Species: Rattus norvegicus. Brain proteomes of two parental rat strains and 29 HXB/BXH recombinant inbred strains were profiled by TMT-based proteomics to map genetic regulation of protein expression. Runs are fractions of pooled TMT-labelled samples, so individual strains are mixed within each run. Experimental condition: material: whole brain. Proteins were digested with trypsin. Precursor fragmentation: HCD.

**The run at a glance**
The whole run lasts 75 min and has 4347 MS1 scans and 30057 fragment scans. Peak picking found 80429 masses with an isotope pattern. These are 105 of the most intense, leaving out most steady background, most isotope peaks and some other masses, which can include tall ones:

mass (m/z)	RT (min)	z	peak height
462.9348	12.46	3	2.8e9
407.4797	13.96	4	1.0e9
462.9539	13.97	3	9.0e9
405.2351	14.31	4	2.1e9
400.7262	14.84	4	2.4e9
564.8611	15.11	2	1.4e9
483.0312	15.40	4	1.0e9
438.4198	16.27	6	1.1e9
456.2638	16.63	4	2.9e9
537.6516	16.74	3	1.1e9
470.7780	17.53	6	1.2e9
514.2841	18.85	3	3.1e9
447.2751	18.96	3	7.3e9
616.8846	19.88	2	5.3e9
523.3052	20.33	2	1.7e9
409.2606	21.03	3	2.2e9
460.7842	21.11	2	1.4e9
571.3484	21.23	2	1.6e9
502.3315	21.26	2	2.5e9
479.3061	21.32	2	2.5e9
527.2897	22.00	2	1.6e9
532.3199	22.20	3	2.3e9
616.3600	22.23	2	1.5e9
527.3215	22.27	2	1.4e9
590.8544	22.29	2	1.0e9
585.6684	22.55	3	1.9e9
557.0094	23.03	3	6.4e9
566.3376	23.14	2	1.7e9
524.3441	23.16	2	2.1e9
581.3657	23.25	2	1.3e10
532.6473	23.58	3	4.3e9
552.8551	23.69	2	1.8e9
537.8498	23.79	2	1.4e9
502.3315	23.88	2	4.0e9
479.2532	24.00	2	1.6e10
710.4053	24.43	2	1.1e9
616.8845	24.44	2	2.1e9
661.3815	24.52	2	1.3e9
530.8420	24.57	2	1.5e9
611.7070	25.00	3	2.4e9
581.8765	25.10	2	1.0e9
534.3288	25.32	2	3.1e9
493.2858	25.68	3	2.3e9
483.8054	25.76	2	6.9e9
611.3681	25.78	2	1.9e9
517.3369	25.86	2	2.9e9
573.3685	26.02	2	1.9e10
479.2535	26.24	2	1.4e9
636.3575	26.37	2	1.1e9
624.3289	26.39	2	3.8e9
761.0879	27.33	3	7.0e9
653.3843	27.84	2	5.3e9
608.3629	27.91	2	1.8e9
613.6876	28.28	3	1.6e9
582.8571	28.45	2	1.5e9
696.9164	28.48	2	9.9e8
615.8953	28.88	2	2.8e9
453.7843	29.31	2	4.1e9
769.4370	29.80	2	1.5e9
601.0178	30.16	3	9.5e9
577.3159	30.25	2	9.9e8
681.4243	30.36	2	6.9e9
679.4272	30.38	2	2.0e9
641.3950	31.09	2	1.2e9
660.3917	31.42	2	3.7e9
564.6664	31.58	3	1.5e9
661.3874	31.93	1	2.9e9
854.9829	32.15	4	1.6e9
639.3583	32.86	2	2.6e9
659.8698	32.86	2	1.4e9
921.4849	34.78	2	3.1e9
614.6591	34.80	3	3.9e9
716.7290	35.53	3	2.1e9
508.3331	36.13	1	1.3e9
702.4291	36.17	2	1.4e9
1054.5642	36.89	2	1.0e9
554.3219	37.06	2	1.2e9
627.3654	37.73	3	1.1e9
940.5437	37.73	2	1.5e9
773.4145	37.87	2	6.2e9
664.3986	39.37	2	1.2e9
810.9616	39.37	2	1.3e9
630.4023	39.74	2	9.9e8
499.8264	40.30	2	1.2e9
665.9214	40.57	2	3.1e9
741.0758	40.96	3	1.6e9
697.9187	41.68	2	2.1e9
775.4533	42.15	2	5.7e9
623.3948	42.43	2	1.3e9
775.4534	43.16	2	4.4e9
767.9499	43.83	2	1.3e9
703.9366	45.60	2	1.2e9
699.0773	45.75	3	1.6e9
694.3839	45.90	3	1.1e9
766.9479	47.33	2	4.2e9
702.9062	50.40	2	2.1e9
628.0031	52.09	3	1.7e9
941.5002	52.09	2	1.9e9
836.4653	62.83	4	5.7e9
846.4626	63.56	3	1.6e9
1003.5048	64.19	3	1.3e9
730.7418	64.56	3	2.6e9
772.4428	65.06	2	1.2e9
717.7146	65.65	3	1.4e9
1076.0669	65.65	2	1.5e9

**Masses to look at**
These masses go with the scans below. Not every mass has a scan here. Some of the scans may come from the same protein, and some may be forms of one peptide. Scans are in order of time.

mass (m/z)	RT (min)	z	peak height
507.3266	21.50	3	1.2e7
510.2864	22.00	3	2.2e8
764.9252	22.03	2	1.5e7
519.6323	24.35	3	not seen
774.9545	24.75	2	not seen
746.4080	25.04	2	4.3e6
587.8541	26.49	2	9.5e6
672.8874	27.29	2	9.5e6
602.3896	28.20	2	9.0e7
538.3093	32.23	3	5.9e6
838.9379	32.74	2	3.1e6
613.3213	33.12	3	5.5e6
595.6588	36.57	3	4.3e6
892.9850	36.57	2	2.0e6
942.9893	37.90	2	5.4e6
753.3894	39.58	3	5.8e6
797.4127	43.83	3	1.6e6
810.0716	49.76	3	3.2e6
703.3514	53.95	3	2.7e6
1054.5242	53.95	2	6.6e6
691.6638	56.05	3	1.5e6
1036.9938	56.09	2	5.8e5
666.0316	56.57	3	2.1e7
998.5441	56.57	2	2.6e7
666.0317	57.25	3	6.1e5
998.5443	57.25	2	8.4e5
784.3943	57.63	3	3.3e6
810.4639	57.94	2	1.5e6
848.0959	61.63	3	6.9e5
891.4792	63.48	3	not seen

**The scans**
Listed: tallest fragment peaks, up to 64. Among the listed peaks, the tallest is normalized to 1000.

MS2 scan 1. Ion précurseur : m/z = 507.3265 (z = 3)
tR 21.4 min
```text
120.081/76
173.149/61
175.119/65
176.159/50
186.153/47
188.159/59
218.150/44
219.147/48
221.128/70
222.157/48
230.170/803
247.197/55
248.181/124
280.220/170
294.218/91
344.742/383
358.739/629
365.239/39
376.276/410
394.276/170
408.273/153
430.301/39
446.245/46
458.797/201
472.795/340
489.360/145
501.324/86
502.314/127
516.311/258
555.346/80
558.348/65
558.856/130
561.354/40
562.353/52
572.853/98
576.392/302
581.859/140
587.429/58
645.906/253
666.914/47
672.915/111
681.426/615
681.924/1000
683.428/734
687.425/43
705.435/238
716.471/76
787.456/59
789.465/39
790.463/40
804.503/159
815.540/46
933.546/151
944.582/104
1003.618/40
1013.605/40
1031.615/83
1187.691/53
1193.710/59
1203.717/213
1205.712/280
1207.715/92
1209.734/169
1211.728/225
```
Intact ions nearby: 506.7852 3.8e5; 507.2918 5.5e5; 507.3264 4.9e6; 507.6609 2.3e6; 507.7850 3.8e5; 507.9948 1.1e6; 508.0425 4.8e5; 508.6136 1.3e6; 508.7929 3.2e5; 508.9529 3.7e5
Identified fragments:
mz,ion
376.276,y1
489.360,y2
576.392,y3
705.435,y4
804.503,y5
933.546,y6
587.429,b1
294.218,b1++
716.471,b2
358.739,b2++
815.540,b3
408.273,b3++
944.582,b4
472.795,b4++
1031.615,b5
516.311,b5++
572.853,b6++
687.425,y4-H2O
1013.605,b5-H2O
1003.618,a5
501.324,prec-H2O+++
230.170,intact tag
Peptide call: [+229.1629]-K[+229.1629]EVESLK[+229.1629]
Certainty: 99%

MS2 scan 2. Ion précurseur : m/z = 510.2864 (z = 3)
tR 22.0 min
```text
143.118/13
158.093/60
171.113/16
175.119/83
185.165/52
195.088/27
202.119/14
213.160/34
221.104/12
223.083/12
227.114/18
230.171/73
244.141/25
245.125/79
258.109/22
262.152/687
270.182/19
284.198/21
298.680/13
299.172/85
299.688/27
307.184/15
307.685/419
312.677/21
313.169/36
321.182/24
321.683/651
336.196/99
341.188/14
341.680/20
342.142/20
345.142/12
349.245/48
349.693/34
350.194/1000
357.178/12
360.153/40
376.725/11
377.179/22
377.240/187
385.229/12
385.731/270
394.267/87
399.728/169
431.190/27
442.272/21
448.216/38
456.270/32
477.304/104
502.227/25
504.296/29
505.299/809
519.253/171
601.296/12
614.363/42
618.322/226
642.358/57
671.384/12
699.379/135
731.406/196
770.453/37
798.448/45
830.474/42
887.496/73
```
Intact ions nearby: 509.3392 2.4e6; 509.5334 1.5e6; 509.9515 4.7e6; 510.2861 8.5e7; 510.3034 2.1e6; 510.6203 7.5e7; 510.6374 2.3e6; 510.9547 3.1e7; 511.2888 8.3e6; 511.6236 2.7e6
Identified fragments:
mz,ion
175.119,y1
262.152,y2
377.179,y3
448.216,y4
519.253,y5
618.322,y6
731.406,y7
830.474,y8
887.496,y9
377.240,b1
505.299,b2
642.358,b3
321.683,b3++
699.379,b4
350.194,b4++
798.448,b5
399.728,b5++
456.270,b6++
158.093,y1-NH3
244.141,y2-H2O
245.125,y2-NH3
360.153,y3-NH3
431.190,y4-NH3
502.227,y5-NH3
601.296,y6-NH3
312.677,b3-H2O++
313.169,b3-NH3++
341.188,b4-H2O++
341.680,b4-NH3++
349.245,a1
477.304,a2
614.363,a3
671.384,a4
770.453,a5
143.118,VA-CO internal
171.113,VA internal
185.165,VI-CO internal
195.088,HG internal
213.160,VI internal
258.109,AAD internal
270.182,GVI internal
284.198,IVA internal
345.142,AADS internal
357.178,VAAD internal
230.171,intact tag
Peptide call: [+229.1629]-FQHGVIVAADSR
Certainty: 99%

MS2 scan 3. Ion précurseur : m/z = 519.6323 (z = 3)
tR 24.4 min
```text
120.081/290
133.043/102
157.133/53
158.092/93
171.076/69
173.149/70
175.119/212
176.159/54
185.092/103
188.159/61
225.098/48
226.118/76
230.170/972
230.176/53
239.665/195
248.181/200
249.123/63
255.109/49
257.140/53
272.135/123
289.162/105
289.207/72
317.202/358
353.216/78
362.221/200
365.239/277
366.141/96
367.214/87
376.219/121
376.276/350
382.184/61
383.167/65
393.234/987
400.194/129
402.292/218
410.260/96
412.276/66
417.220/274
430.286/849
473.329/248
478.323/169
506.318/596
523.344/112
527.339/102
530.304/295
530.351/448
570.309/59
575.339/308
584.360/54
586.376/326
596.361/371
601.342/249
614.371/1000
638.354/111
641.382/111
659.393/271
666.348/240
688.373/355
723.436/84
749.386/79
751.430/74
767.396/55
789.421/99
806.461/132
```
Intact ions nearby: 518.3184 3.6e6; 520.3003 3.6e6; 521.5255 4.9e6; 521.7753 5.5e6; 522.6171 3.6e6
Identified fragments:
mz,ion
376.276,y1
473.329,y2
530.351,y3
659.393,y4
806.461,y5
317.202,b1
430.286,b2
527.339,b3
614.371,b4
751.430,b5
376.219,b5++
641.382,y4-H2O
412.276,b2-H2O
596.361,b4-H2O
367.214,b5-H2O++
289.207,a1
402.292,a2
586.376,a4
723.436,a5
120.081,F immonium
230.170,intact tag
Peptide call: [+229.1629]-SLPSHFEGPK[+229.1629]
Certainty: 99%

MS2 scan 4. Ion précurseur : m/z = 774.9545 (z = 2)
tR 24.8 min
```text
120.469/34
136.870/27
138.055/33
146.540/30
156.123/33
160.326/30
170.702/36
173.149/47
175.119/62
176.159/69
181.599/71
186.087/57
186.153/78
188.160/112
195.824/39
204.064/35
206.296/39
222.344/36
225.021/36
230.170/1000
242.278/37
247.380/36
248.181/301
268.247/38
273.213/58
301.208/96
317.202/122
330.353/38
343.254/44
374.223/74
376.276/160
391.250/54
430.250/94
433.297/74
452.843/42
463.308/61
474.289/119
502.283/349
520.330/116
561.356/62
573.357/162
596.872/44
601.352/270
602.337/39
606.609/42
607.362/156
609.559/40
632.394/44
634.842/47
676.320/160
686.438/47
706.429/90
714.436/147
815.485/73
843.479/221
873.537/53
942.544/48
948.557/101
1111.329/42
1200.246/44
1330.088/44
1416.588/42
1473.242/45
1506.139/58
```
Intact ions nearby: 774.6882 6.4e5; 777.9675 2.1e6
Identified fragments:
mz,ion
376.276,y1
463.308,y2
520.330,y3
607.362,y4
706.429,y5
948.557,y7
317.202,b1
374.223,b2
502.283,b3
601.352,b4
714.436,b5
843.479,b6
942.544,b7
474.289,a3
573.357,a4
686.438,a5
815.485,a6
230.170,intact tag
Peptide call: [+229.1629]-SGQVLEVSGSK[+229.1629]
Certainty: 99%

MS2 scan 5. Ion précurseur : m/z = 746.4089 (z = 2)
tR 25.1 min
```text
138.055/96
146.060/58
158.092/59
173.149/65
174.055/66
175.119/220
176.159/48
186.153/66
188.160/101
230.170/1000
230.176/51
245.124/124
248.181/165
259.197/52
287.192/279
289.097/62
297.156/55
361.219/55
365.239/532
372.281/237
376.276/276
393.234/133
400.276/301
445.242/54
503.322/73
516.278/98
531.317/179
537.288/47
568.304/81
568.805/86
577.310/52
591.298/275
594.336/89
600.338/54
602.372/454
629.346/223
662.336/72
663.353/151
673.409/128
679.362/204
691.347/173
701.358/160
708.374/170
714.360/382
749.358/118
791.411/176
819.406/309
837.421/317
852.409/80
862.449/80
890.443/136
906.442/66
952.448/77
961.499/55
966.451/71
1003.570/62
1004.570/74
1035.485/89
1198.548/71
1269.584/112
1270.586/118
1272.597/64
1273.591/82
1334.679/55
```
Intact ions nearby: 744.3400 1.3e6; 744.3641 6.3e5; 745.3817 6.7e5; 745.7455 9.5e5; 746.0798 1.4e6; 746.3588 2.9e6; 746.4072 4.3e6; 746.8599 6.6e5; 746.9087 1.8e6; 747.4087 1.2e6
Identified fragments:
mz,ion
376.276,y1
602.372,y3
673.409,y4
961.499,y6
287.192,b1
400.276,b2
531.317,b3
691.347,b4
819.406,b5
890.443,b6
259.197,a1
372.281,a2
503.322,a3
663.353,a4
791.411,a5
862.449,a6
297.156,QAP internal
230.170,intact tag
Peptide call: [+229.1629]-GLMC[+57.0215]QAPEK[+229.1629]
Certainty: 99%

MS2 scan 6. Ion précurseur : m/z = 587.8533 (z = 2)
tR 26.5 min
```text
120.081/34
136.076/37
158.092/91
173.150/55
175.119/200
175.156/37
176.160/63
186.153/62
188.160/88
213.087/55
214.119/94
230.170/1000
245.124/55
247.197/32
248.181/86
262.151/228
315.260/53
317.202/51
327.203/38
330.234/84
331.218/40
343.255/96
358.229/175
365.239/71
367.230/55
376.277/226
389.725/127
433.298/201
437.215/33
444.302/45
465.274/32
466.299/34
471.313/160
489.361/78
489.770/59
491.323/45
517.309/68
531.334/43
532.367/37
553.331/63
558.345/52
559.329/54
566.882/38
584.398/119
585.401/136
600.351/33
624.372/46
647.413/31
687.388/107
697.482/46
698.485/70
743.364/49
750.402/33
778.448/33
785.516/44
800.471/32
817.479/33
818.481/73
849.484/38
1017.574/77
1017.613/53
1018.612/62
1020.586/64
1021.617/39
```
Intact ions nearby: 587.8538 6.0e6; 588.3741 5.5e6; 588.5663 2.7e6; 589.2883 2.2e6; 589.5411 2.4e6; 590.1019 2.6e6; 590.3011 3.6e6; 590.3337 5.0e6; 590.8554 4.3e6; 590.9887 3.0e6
Identified fragments:
mz,ion
175.119,y1
262.151,y2
817.479,y7
358.229,b1
471.313,b2
584.398,b3
697.482,b4
158.092,y1-NH3
245.124,y2-NH3
330.234,a1
230.170,intact tag
Peptide call: [+229.1629]-QLLLSESR
Certainty: 95%

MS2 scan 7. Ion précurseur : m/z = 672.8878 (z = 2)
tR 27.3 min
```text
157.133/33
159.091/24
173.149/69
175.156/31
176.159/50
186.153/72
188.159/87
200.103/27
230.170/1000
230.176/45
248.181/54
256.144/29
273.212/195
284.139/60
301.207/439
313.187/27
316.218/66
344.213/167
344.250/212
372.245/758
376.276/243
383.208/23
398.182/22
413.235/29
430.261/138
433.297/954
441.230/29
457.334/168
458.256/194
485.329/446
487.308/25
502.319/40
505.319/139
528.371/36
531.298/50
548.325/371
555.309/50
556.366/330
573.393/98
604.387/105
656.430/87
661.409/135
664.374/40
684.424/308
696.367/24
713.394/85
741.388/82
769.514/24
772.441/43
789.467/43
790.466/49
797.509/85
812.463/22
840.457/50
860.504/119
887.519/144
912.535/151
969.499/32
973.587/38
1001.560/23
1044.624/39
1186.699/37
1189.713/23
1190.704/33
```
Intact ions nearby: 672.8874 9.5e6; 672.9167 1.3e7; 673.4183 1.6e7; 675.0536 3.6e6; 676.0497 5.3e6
Identified fragments:
mz,ion
376.276,y1
505.319,y2
604.387,y3
790.466,y4
887.519,y5
1001.560,y6
344.213,b1
458.256,b2
555.309,b3
741.388,b4
840.457,b5
969.499,b6
487.308,y2-H2O
441.230,b2-NH3
316.218,a1
430.261,a2
713.394,a4
812.463,a5
664.374,prec-NH3++
159.091,W immonium
230.170,intact tag
Peptide call: [+229.1629]-NNPWVEK[+229.1629]
Certainty: 99%

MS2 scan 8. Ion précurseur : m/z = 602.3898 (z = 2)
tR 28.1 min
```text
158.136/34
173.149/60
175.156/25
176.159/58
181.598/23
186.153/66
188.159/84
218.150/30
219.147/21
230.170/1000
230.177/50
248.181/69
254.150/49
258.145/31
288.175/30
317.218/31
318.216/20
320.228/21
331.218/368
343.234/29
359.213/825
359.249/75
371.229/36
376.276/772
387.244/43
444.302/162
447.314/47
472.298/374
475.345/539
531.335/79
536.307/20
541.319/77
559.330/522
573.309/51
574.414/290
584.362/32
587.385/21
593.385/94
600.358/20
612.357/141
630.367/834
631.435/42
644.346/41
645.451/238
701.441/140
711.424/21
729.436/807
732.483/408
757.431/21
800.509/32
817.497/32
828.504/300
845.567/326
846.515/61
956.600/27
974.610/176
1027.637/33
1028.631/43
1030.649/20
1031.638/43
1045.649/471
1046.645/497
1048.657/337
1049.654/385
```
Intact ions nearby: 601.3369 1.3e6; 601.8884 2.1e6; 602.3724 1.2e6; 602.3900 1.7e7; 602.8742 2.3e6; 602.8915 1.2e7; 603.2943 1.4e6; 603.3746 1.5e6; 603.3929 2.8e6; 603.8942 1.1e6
Identified fragments:
mz,ion
376.276,y1
475.345,y2
574.414,y3
645.451,y4
732.483,y5
845.567,y6
359.213,b1
472.298,b2
559.330,b3
630.367,b4
729.436,b5
828.504,b6
359.249,y1-NH3
541.319,b3-H2O
612.357,b4-H2O
711.424,b5-H2O
331.218,a1
444.302,a2
531.335,a3
701.441,a5
800.509,a6
593.385,prec-H2O++
258.145,SAV internal
371.229,LSAV internal
230.170,intact tag
Peptide call: [+229.1629]-ELSAVVK[+229.1629]
Certainty: 99%

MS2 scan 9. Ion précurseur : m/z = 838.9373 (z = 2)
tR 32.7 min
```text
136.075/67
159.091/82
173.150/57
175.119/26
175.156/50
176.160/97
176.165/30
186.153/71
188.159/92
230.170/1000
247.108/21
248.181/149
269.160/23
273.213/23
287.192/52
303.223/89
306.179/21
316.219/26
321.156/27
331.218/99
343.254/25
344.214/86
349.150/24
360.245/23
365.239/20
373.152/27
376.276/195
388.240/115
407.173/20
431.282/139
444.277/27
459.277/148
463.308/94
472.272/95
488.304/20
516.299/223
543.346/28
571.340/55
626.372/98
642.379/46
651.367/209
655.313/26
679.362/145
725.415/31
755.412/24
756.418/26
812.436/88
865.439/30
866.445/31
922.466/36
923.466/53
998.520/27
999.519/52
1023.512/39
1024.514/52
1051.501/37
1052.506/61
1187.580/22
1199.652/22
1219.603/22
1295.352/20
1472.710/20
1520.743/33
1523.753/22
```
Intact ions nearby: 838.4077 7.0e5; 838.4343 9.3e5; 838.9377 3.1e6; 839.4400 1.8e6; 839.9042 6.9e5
Identified fragments:
mz,ion
376.276,y1
463.308,y2
626.372,y3
755.412,y4
812.436,y5
998.520,y6
331.218,b1
388.240,b2
459.277,b3
516.299,b4
679.362,b5
865.439,b6
922.466,b7
1051.501,b8
303.223,a1
360.245,a2
431.282,a3
488.304,a4
651.367,a5
1023.512,a8
349.150,GAGY internal
373.152,WGE internal
407.173,GYW internal
136.075,Y immonium
159.091,W immonium
230.170,intact tag
866.445,b6 13C
Peptide call: [+229.1629]-TGAGYWGEYSK[+229.1629]
Certainty: 99%

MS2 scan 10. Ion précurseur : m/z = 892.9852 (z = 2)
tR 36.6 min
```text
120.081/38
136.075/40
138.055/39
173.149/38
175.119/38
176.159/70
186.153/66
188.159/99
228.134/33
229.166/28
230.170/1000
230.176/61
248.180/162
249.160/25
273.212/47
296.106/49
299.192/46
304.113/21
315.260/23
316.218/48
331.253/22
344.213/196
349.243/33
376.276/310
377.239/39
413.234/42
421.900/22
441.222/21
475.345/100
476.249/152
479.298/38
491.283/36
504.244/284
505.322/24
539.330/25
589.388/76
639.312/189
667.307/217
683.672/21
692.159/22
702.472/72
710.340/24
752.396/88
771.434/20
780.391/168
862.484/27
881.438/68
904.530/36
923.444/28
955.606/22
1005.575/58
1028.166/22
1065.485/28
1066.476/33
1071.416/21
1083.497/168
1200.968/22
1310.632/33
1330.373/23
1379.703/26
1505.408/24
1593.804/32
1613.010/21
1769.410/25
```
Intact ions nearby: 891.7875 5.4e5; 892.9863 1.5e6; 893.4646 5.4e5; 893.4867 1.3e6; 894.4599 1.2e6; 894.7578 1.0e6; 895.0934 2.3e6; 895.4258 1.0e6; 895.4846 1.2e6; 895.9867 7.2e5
Identified fragments:
mz,ion
376.276,y1
475.345,y2
589.388,y3
702.472,y4
904.530,y6
1005.575,y7
344.213,b1
504.244,b2
667.307,b3
780.391,b4
881.438,b5
1083.497,b7
1310.632,b9
1065.485,b7-H2O
1066.476,b7-NH3
316.218,a1
476.249,a2
639.312,a3
752.396,a4
228.134,LN internal
304.113,TSD internal
136.075,Y immonium
230.170,intact tag
Peptide call: [+229.1629]-NC[+57.0215]YLTSDLNVK[+229.1629]
Certainty: 99%

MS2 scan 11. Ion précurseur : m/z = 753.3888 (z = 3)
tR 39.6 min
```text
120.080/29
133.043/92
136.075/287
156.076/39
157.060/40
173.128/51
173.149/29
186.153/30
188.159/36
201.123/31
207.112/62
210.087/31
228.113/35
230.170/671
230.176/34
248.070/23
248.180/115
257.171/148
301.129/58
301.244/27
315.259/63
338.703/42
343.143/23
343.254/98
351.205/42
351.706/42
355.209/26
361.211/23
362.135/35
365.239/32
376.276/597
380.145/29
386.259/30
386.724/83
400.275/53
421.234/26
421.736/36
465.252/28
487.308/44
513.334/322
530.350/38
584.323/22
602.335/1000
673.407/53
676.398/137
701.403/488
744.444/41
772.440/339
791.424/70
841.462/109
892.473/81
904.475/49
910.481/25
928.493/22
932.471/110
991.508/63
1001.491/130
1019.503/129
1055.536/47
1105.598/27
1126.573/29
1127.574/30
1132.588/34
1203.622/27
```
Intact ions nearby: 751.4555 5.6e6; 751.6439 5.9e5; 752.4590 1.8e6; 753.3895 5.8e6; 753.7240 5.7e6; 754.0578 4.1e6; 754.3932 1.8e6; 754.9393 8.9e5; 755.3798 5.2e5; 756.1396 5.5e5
Identified fragments:
mz,ion
376.276,y1
513.334,y2
257.171,y2++
676.398,y3
338.703,y3++
791.424,y4
892.473,y5
1055.536,y6
1126.573,y7
343.254,b1
400.275,b2
487.308,b3
602.335,b4
701.403,b5
772.440,b6
932.471,b7
1019.503,b8
1132.588,b9
1203.622,b10
584.323,b4-H2O
1001.491,b8-H2O
315.259,a1
673.407,a5
744.444,a6
904.475,a7
991.508,a8
173.128,SL-CO internal
201.123,SL internal
248.070,C[+57.0215]S internal
301.129,YH internal
362.135,YTD-H2O internal
380.145,YTD internal
133.043,C(cam) immonium
136.075,Y immonium
230.170,intact tag
1127.574,y7 13C
Peptide call: [+229.1629]-LGSDVAC[+57.0215]SLAYTDYHK[+229.1629]
Certainty: 99%

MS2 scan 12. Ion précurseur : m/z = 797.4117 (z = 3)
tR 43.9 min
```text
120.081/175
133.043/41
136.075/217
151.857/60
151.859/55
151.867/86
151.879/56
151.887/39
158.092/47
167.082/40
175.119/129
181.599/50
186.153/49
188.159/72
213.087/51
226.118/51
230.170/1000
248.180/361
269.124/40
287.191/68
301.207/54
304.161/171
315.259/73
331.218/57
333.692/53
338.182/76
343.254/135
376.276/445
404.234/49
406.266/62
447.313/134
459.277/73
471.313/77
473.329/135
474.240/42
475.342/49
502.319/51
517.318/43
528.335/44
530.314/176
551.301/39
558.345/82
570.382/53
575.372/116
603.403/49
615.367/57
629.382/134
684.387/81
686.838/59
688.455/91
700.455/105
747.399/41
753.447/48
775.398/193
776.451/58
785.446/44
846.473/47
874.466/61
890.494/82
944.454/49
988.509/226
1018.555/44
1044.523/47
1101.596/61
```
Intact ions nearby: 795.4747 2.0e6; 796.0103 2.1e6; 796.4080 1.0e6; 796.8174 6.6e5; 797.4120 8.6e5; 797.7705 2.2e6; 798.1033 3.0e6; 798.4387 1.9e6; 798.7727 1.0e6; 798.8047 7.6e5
Identified fragments:
mz,ion
175.119,y1
304.161,y2
1018.555,y8
331.218,b1
459.277,b2
530.314,b3
629.382,b4
776.451,b5
890.494,b6
686.838,b10++
158.092,y1-NH3
502.319,a3
120.081,F immonium
136.075,Y immonium
230.170,intact tag
Peptide call: [+229.1629]-TQAVFNHTEDYILLPDER
Certainty: 99%
Probably mixed in: [+229.1629]-LQGSC[+57.0215]VNISTEDGLLQAK[+229.1629] (3+), giving y1 376.276, y2 447.313, b2 471.313, b3 528.335, y3 575.372, b4 615.367, y4 688.455, b5 775.398, b6 874.466, b7 988.509, b8 1101.596

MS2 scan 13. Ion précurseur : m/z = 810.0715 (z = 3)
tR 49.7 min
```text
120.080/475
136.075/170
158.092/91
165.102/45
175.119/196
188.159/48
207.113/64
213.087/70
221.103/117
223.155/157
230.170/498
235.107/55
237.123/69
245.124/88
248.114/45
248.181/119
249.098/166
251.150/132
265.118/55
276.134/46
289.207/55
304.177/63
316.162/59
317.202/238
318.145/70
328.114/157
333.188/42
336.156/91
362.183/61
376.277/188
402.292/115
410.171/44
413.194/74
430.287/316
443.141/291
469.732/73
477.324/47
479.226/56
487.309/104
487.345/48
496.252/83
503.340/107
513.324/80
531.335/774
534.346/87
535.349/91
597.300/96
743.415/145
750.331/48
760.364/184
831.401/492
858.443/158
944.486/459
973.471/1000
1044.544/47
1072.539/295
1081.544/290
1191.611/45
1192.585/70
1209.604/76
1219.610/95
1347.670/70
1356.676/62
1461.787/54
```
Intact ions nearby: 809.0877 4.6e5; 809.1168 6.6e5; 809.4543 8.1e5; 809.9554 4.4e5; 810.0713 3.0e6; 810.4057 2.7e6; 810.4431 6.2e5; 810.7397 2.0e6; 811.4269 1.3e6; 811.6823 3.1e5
Identified fragments:
mz,ion
175.119,y1
333.188,y3
496.252,y4
597.300,y5
760.364,y6
831.401,y7
944.486,y8
1081.544,y9
1209.604,y10
1356.676,y11
317.202,b1
430.287,b2
531.335,b3
743.415,b5
858.443,b6
973.471,b7
1072.539,b8
1219.610,b9
1347.670,b10
158.092,y1-NH3
245.124,y2-NH3
316.162,y3-NH3
479.226,y4-NH3
1192.585,y10-NH3
513.324,b3-H2O
289.207,a1
402.292,a2
503.340,a3
1044.544,a8
1191.611,a9
207.113,AY-CO internal
213.087,PD internal
223.155,HL-CO internal
235.107,AY internal
237.123,YT-CO internal
251.150,HL internal
265.118,YT internal
276.134,FQ internal
318.145,AYT-H2O internal
328.114,PDD internal
336.156,AYT internal
413.194,FQH internal
443.141,PDDD internal
120.080,F immonium
136.075,Y immonium
230.170,intact tag
Peptide call: [+229.1629]-SLTPDDDVFQHLAYTYASR
Certainty: 99%

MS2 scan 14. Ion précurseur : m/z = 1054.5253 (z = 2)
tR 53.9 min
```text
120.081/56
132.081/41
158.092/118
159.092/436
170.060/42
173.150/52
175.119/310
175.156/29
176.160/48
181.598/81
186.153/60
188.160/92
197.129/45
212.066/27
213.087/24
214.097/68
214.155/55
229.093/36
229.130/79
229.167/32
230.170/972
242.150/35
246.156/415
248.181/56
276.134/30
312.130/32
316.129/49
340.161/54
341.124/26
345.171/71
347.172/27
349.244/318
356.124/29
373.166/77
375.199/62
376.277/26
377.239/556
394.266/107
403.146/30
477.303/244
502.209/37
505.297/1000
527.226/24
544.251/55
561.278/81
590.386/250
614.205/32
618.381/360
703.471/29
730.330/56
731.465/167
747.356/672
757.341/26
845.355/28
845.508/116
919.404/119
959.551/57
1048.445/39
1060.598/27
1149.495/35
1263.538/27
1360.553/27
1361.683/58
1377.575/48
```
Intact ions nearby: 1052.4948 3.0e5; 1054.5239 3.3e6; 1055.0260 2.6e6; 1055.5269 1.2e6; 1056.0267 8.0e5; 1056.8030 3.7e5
Identified fragments:
mz,ion
175.119,y1
246.156,y2
375.199,y3
561.278,y4
747.356,y5
919.404,y7
1048.445,y8
1149.495,y9
1263.538,y10
1377.575,y11
377.239,b1
505.297,b2
618.381,b3
731.465,b4
845.508,b5
959.551,b6
1060.598,b7
1361.683,b10
158.092,y1-NH3
229.130,y2-NH3
544.251,y4-NH3
730.330,y5-NH3
845.355,y6-NH3
1360.553,y11-NH3
349.244,a1
477.303,a2
590.386,a3
703.471,a4
214.155,QI-CO internal
229.093,NN internal
242.150,QI internal
316.129,WE internal
345.171,WW-CO internal
373.166,WW internal
403.146,TEGD internal
502.209,WWE internal
120.081,F immonium
159.092,W immonium
230.170,intact tag
Peptide call: [+229.1629]-FQIINNTEGDWWEAR
Certainty: 99%

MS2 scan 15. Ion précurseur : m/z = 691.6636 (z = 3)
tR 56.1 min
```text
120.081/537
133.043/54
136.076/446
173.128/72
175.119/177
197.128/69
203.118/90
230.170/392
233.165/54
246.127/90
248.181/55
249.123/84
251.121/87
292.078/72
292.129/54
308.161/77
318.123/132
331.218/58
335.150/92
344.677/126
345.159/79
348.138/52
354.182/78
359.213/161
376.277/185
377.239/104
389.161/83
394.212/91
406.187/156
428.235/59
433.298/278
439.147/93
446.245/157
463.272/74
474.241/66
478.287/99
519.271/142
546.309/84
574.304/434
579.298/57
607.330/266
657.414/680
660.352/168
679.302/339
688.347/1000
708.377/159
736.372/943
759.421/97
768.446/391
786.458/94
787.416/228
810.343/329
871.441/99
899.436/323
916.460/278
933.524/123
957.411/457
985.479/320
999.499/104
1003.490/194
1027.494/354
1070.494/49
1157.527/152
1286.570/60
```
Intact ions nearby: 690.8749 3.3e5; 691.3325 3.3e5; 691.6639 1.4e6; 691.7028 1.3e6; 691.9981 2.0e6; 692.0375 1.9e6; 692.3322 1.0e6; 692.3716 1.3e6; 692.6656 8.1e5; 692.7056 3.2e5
Identified fragments:
mz,ion
175.119,y1
335.150,y2
406.187,y3
519.271,y4
679.302,y5
810.343,y6
957.411,y7
1070.494,y8
1157.527,y9
1286.570,y10
359.213,b1
446.245,b2
574.304,b3
688.347,b4
787.416,b5
916.460,b6
1003.490,b7
318.123,y2-NH3
389.161,y3-NH3
428.235,b2-H2O
899.436,b6-NH3
985.479,b7-H2O
331.218,a1
546.309,a3
660.352,a4
759.421,a5
292.078,MC[+57.0215] internal
345.159,C[+57.0215]LA internal
439.147,FMC[+57.0215] internal
120.081,F immonium
133.043,C(cam) immonium
230.170,intact tag
Peptide call: [+229.1629]-ESQNVESIFMC[+57.0215]LAC[+57.0215]R
Certainty: 99%

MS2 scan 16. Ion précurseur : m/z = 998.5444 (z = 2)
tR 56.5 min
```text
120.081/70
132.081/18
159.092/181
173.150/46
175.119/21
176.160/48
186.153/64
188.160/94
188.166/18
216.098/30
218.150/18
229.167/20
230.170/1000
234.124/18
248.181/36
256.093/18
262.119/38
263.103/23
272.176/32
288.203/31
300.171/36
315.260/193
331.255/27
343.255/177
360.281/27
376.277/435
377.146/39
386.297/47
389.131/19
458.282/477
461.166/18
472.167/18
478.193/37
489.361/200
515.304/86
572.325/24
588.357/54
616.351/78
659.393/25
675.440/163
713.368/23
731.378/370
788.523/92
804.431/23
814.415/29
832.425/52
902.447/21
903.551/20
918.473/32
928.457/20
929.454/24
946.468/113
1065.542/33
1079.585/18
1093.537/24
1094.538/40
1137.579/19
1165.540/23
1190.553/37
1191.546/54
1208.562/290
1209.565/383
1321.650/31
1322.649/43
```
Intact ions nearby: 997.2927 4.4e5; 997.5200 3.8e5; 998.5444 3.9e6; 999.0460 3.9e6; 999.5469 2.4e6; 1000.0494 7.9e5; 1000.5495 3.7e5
Identified fragments:
mz,ion
376.277,y1
489.361,y2
675.440,y3
788.523,y4
903.551,y5
343.255,b1
458.282,b2
515.304,b3
616.351,b4
731.378,b5
832.425,b6
946.468,b7
1093.537,b8
1208.562,b9
1321.650,b10
713.368,b5-H2O
814.415,b6-H2O
928.457,b7-H2O
1190.553,b9-H2O
1191.546,b9-NH3
315.260,a1
588.357,a4
804.431,a6
918.473,a7
1065.542,a8
216.098,TN internal
234.124,NF-CO internal
262.119,NF internal
263.103,FD internal
272.176,IW-CO internal
300.171,IW internal
377.146,NFD internal
389.131,DGTD internal
478.193,DTNF internal
120.081,F immonium
159.092,W immonium
230.170,intact tag
1209.565,b9 13C
1322.649,b10 13C
Peptide call: [+229.1629]-LDGTDTNFDIWIK[+229.1629]
Certainty: 99%

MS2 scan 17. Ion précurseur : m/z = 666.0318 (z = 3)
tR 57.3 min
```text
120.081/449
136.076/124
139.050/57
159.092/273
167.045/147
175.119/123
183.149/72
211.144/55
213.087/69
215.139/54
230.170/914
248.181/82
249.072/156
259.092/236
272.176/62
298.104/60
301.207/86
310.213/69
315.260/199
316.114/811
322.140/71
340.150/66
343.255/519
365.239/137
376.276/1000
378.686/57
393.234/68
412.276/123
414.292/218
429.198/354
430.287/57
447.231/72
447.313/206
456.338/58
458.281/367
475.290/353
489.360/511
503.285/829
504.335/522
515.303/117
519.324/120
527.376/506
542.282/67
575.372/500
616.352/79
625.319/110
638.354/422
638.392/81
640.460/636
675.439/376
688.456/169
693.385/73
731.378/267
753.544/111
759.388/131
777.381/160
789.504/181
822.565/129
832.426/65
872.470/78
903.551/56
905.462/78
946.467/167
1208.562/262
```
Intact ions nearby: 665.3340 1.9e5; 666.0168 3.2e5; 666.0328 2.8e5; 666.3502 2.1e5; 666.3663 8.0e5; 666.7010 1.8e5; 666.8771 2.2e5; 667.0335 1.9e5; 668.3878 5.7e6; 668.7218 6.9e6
The same neutral mass as scan 16, in a different charge state. Recurring here: scan 16's b5, b6, b7, b9, y1, y2, y3 and y5.
Identified fragments:
mz,ion
376.276,y1
489.360,y2
675.439,y3
903.551,y5
343.255,b1
458.281,b2
515.303,b3
616.352,b4
731.378,b5
832.426,b6
946.467,b7
1208.562,b9
315.260,a1
430.287,a2
120.081,F immonium
159.092,W immonium
230.170,intact tag
Peptide call: [+229.1629]-LDGTDTNFDIWIK[+229.1629]
Certainty: 99%

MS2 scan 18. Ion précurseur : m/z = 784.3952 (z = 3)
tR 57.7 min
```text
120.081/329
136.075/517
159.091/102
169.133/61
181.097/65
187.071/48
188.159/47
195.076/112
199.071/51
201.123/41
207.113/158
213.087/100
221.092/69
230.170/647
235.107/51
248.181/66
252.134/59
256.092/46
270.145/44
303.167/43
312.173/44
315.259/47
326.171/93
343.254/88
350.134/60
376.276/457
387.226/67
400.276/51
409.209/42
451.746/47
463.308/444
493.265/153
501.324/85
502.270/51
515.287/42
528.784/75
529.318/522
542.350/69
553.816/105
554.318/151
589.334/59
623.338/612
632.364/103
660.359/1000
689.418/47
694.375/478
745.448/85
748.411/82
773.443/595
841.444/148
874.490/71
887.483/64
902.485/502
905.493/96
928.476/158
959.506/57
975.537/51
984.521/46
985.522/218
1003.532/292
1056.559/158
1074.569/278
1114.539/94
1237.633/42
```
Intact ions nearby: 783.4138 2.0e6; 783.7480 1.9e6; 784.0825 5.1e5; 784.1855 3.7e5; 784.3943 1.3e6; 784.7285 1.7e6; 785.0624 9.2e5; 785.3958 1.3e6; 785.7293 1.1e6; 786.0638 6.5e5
Identified fragments:
mz,ion
376.276,y1
463.308,y2
623.338,y3
312.173,y3++
694.375,y4
841.444,y5
928.476,y6
1114.539,y8
343.254,b1
400.276,b2
529.318,b3
660.359,b4
773.443,b5
902.485,b6
1003.532,b7
1074.569,b8
1237.633,b9
303.167,y3-H2O++
985.522,b7-H2O
1056.559,b8-H2O
315.259,a1
501.324,a3
632.364,a4
745.448,a5
874.490,a6
975.537,a7
187.071,GE internal
207.113,AY-CO internal
221.092,YG internal
235.107,AY internal
350.134,YGE internal
120.081,F immonium
136.075,Y immonium
230.170,intact tag
Peptide call: [+229.1629]-LGEMIETAYGESFAC[+57.0215]SK[+229.1629]
Certainty: 99%

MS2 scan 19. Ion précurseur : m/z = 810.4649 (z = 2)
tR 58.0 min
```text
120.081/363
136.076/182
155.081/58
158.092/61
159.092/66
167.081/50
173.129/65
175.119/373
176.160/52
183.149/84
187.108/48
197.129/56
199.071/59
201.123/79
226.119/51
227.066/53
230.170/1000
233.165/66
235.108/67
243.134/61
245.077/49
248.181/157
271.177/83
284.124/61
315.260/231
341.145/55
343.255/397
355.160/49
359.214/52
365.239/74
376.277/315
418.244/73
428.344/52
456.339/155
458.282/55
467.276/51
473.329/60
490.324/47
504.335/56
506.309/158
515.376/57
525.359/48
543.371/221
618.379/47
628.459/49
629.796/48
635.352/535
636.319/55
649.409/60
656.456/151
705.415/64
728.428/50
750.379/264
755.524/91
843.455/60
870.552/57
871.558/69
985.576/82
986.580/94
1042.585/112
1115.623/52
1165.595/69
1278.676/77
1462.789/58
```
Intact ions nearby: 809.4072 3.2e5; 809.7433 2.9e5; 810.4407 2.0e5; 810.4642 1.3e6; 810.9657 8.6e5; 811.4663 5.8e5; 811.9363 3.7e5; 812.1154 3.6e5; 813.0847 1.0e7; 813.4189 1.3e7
Identified fragments:
mz,ion
175.119,y1
506.309,y4
635.352,y5
750.379,y6
343.255,b1
456.339,b2
543.371,b3
656.456,b4
755.524,b5
870.552,b6
985.576,b7
158.092,y1-NH3
271.177,y2-NH3
418.244,y3-NH3
525.359,b3-H2O
315.260,a1
428.344,a2
515.376,a3
628.459,a4
173.129,LS-CO internal
201.123,LS internal
227.066,DE-H2O internal
245.077,DE internal
120.081,F immonium
230.170,intact tag
986.580,b7 13C
Peptide call: [+229.1629]-LLSLVDDEAFIR
Certainty: 99%

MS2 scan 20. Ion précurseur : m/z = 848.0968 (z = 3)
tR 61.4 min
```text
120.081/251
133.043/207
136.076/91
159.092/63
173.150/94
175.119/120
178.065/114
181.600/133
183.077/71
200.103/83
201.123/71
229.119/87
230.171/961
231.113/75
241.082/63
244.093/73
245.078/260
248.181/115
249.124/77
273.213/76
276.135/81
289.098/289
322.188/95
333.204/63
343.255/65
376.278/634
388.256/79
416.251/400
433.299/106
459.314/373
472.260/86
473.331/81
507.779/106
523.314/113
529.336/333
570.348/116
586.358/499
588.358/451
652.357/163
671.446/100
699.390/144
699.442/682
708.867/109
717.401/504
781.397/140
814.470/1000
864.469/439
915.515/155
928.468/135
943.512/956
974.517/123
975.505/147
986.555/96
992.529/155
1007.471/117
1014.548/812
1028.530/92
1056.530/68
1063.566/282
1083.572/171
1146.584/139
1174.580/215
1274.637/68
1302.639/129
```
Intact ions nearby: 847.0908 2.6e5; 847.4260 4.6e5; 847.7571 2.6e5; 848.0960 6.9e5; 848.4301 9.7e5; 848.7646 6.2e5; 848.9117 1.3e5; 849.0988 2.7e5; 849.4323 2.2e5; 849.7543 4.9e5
Identified fragments:
mz,ion
376.278,y1
523.314,y2
652.357,y3
781.397,y4
928.468,y5
1056.530,y6
1007.471,y15++
416.251,b1
529.336,b2
586.358,b3
699.442,b4
814.470,b5
943.512,b6
1014.548,b7
1174.580,b8
1302.639,b9
459.314,y2-CH4SO
588.358,y3-CH4SO
717.401,y4-CH4SO
864.469,y5-CH4SO
992.529,y6-CH4SO
1063.566,y7-CH4SO
388.256,a1
671.446,a4
915.515,a6
986.555,a7
1146.584,a8
1274.637,a9
200.103,AQ internal
201.123,LD-CO internal
229.119,LD internal
245.078,DE internal
276.135,QF internal
289.098,C[+57.0215]Q internal
120.081,F immonium
133.043,C(cam) immonium
159.092,W immonium
230.171,intact tag
Peptide call: [+229.1629]-WLGLDEAC[+57.0215]QLAQFEEM[+15.9949]K[+229.1629]
Certainty: 99%

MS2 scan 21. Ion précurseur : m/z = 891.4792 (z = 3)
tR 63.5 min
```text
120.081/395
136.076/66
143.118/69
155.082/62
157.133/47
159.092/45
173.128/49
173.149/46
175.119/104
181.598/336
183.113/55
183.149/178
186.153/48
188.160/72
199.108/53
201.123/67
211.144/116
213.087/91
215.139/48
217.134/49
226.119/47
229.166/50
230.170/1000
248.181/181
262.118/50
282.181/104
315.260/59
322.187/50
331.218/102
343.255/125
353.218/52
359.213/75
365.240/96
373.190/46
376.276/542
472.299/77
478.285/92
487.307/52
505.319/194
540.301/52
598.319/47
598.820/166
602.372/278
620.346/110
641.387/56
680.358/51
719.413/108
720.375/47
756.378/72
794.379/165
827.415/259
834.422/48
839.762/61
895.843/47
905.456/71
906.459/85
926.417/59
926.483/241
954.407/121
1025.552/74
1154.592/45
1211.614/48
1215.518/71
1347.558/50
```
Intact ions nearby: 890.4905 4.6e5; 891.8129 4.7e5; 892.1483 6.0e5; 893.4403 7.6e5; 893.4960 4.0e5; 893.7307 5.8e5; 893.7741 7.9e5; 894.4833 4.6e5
Identified fragments:
mz,ion
376.276,y1
505.319,y2
602.372,y3
540.301,b2
756.378,b4
827.415,b5
926.483,b6
1025.552,b7
1154.592,b8
1211.614,b9
487.307,y2-H2O
472.299,y6-H2O++
365.240,a1
120.081,F immonium
136.076,Y immonium
230.170,intact tag
Peptide call: [+229.1629]-YFSEAVVEGLASDGGLFVPEK[+229.1629]
Certainty: 99%

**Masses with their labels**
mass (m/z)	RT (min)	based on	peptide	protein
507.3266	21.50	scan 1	[+229.1629]-K[+229.1629]EVESLK[+229.1629]	Gng13
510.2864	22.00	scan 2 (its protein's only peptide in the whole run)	[+229.1629]-FQHGVIVAADSR	Psmb5 (rests on one peptide)
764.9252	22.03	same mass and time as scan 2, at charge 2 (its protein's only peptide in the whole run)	[+229.1629]-FQHGVIVAADSR	Psmb5 (rests on one peptide)
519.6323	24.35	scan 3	[+229.1629]-SLPSHFEGPK[+229.1629]	Lmtk2
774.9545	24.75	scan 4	[+229.1629]-SGQVLEVSGSK[+229.1629]	Atp6v1b2
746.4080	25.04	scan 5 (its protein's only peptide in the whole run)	[+229.1629]-GLMC[+57.0215]QAPEK[+229.1629]	Flrt3 (rests on one peptide)
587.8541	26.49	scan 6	[+229.1629]-QLLLSESR	Ngly1
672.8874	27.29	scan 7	[+229.1629]-NNPWVEK[+229.1629]	Gng13
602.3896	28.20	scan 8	[+229.1629]-ELSAVVK[+229.1629]	Sugt1
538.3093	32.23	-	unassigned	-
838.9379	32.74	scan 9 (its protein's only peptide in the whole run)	[+229.1629]-TGAGYWGEYSK[+229.1629]	Smpd1 (rests on one peptide)
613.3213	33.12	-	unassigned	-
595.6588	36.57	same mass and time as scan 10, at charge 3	[+229.1629]-NC[+57.0215]YLTSDLNVK[+229.1629]	Lmtk2
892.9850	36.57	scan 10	[+229.1629]-NC[+57.0215]YLTSDLNVK[+229.1629]	Lmtk2
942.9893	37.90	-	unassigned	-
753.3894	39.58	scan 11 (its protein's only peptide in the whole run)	[+229.1629]-LGSDVAC[+57.0215]SLAYTDYHK[+229.1629]	Ilvbl (rests on one peptide)
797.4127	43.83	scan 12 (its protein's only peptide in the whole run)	[+229.1629]-TQAVFNHTEDYILLPDER	Cstf1 (rests on one peptide)
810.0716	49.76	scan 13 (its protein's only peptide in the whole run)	[+229.1629]-SLTPDDDVFQHLAYTYASR	Cpm (rests on one peptide)
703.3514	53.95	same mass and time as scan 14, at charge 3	[+229.1629]-FQIINNTEGDWWEAR	Yes1
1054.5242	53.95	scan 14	[+229.1629]-FQIINNTEGDWWEAR	Yes1
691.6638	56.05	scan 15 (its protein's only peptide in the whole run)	[+229.1629]-ESQNVESIFMC[+57.0215]LAC[+57.0215]R	Rab33a (rests on one peptide)
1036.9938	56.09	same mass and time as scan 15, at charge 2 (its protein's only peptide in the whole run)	[+229.1629]-ESQNVESIFMC[+57.0215]LAC[+57.0215]R	Rab33a (rests on one peptide)
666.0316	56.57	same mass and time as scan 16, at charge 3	[+229.1629]-LDGTDTNFDIWIK[+229.1629]	Sugt1
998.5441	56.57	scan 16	[+229.1629]-LDGTDTNFDIWIK[+229.1629]	Sugt1
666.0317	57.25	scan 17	[+229.1629]-LDGTDTNFDIWIK[+229.1629]	Sugt1
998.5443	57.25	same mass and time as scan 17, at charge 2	[+229.1629]-LDGTDTNFDIWIK[+229.1629]	Sugt1
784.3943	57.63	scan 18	[+229.1629]-LGEMIETAYGESFAC[+57.0215]SK[+229.1629]	Thnsl1
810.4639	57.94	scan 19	[+229.1629]-LLSLVDDEAFIR	Pygb
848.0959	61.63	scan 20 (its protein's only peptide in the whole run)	[+229.1629]-WLGLDEAC[+57.0215]QLAQFEEM[+15.9949]K[+229.1629]	Nudt2 (rests on one peptide)
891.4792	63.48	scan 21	[+229.1629]-YFSEAVVEGLASDGGLFVPEK[+229.1629]	Thnsl1

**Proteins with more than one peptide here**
- Scans 1 and 7: 2 peptides of G protein subunit gamma 13 (Gng13, G3V8Y0). These scans cover residues 11-17 and 55-61 of its 67 residues.
- Scans 3 and 10: 2 peptides of Serine/threonine-protein kinase LMTK2 (Lmtk2, D3ZBH5). These scans cover residues 270-280 and 1375-1384 of its 1631 residues.
- Scans 8, 16 and 17: 2 peptides of Protein SGT1 homolog (Sugt1, B0BN85). These scans cover residues 108-120 and 176-182 of its 336 residues.
- Scans 18 and 21: 2 peptides of Threonine synthase-like 1 (Thnsl1, E9PTK4). These scans cover residues 250-270 and 310-326 of its 745 residues.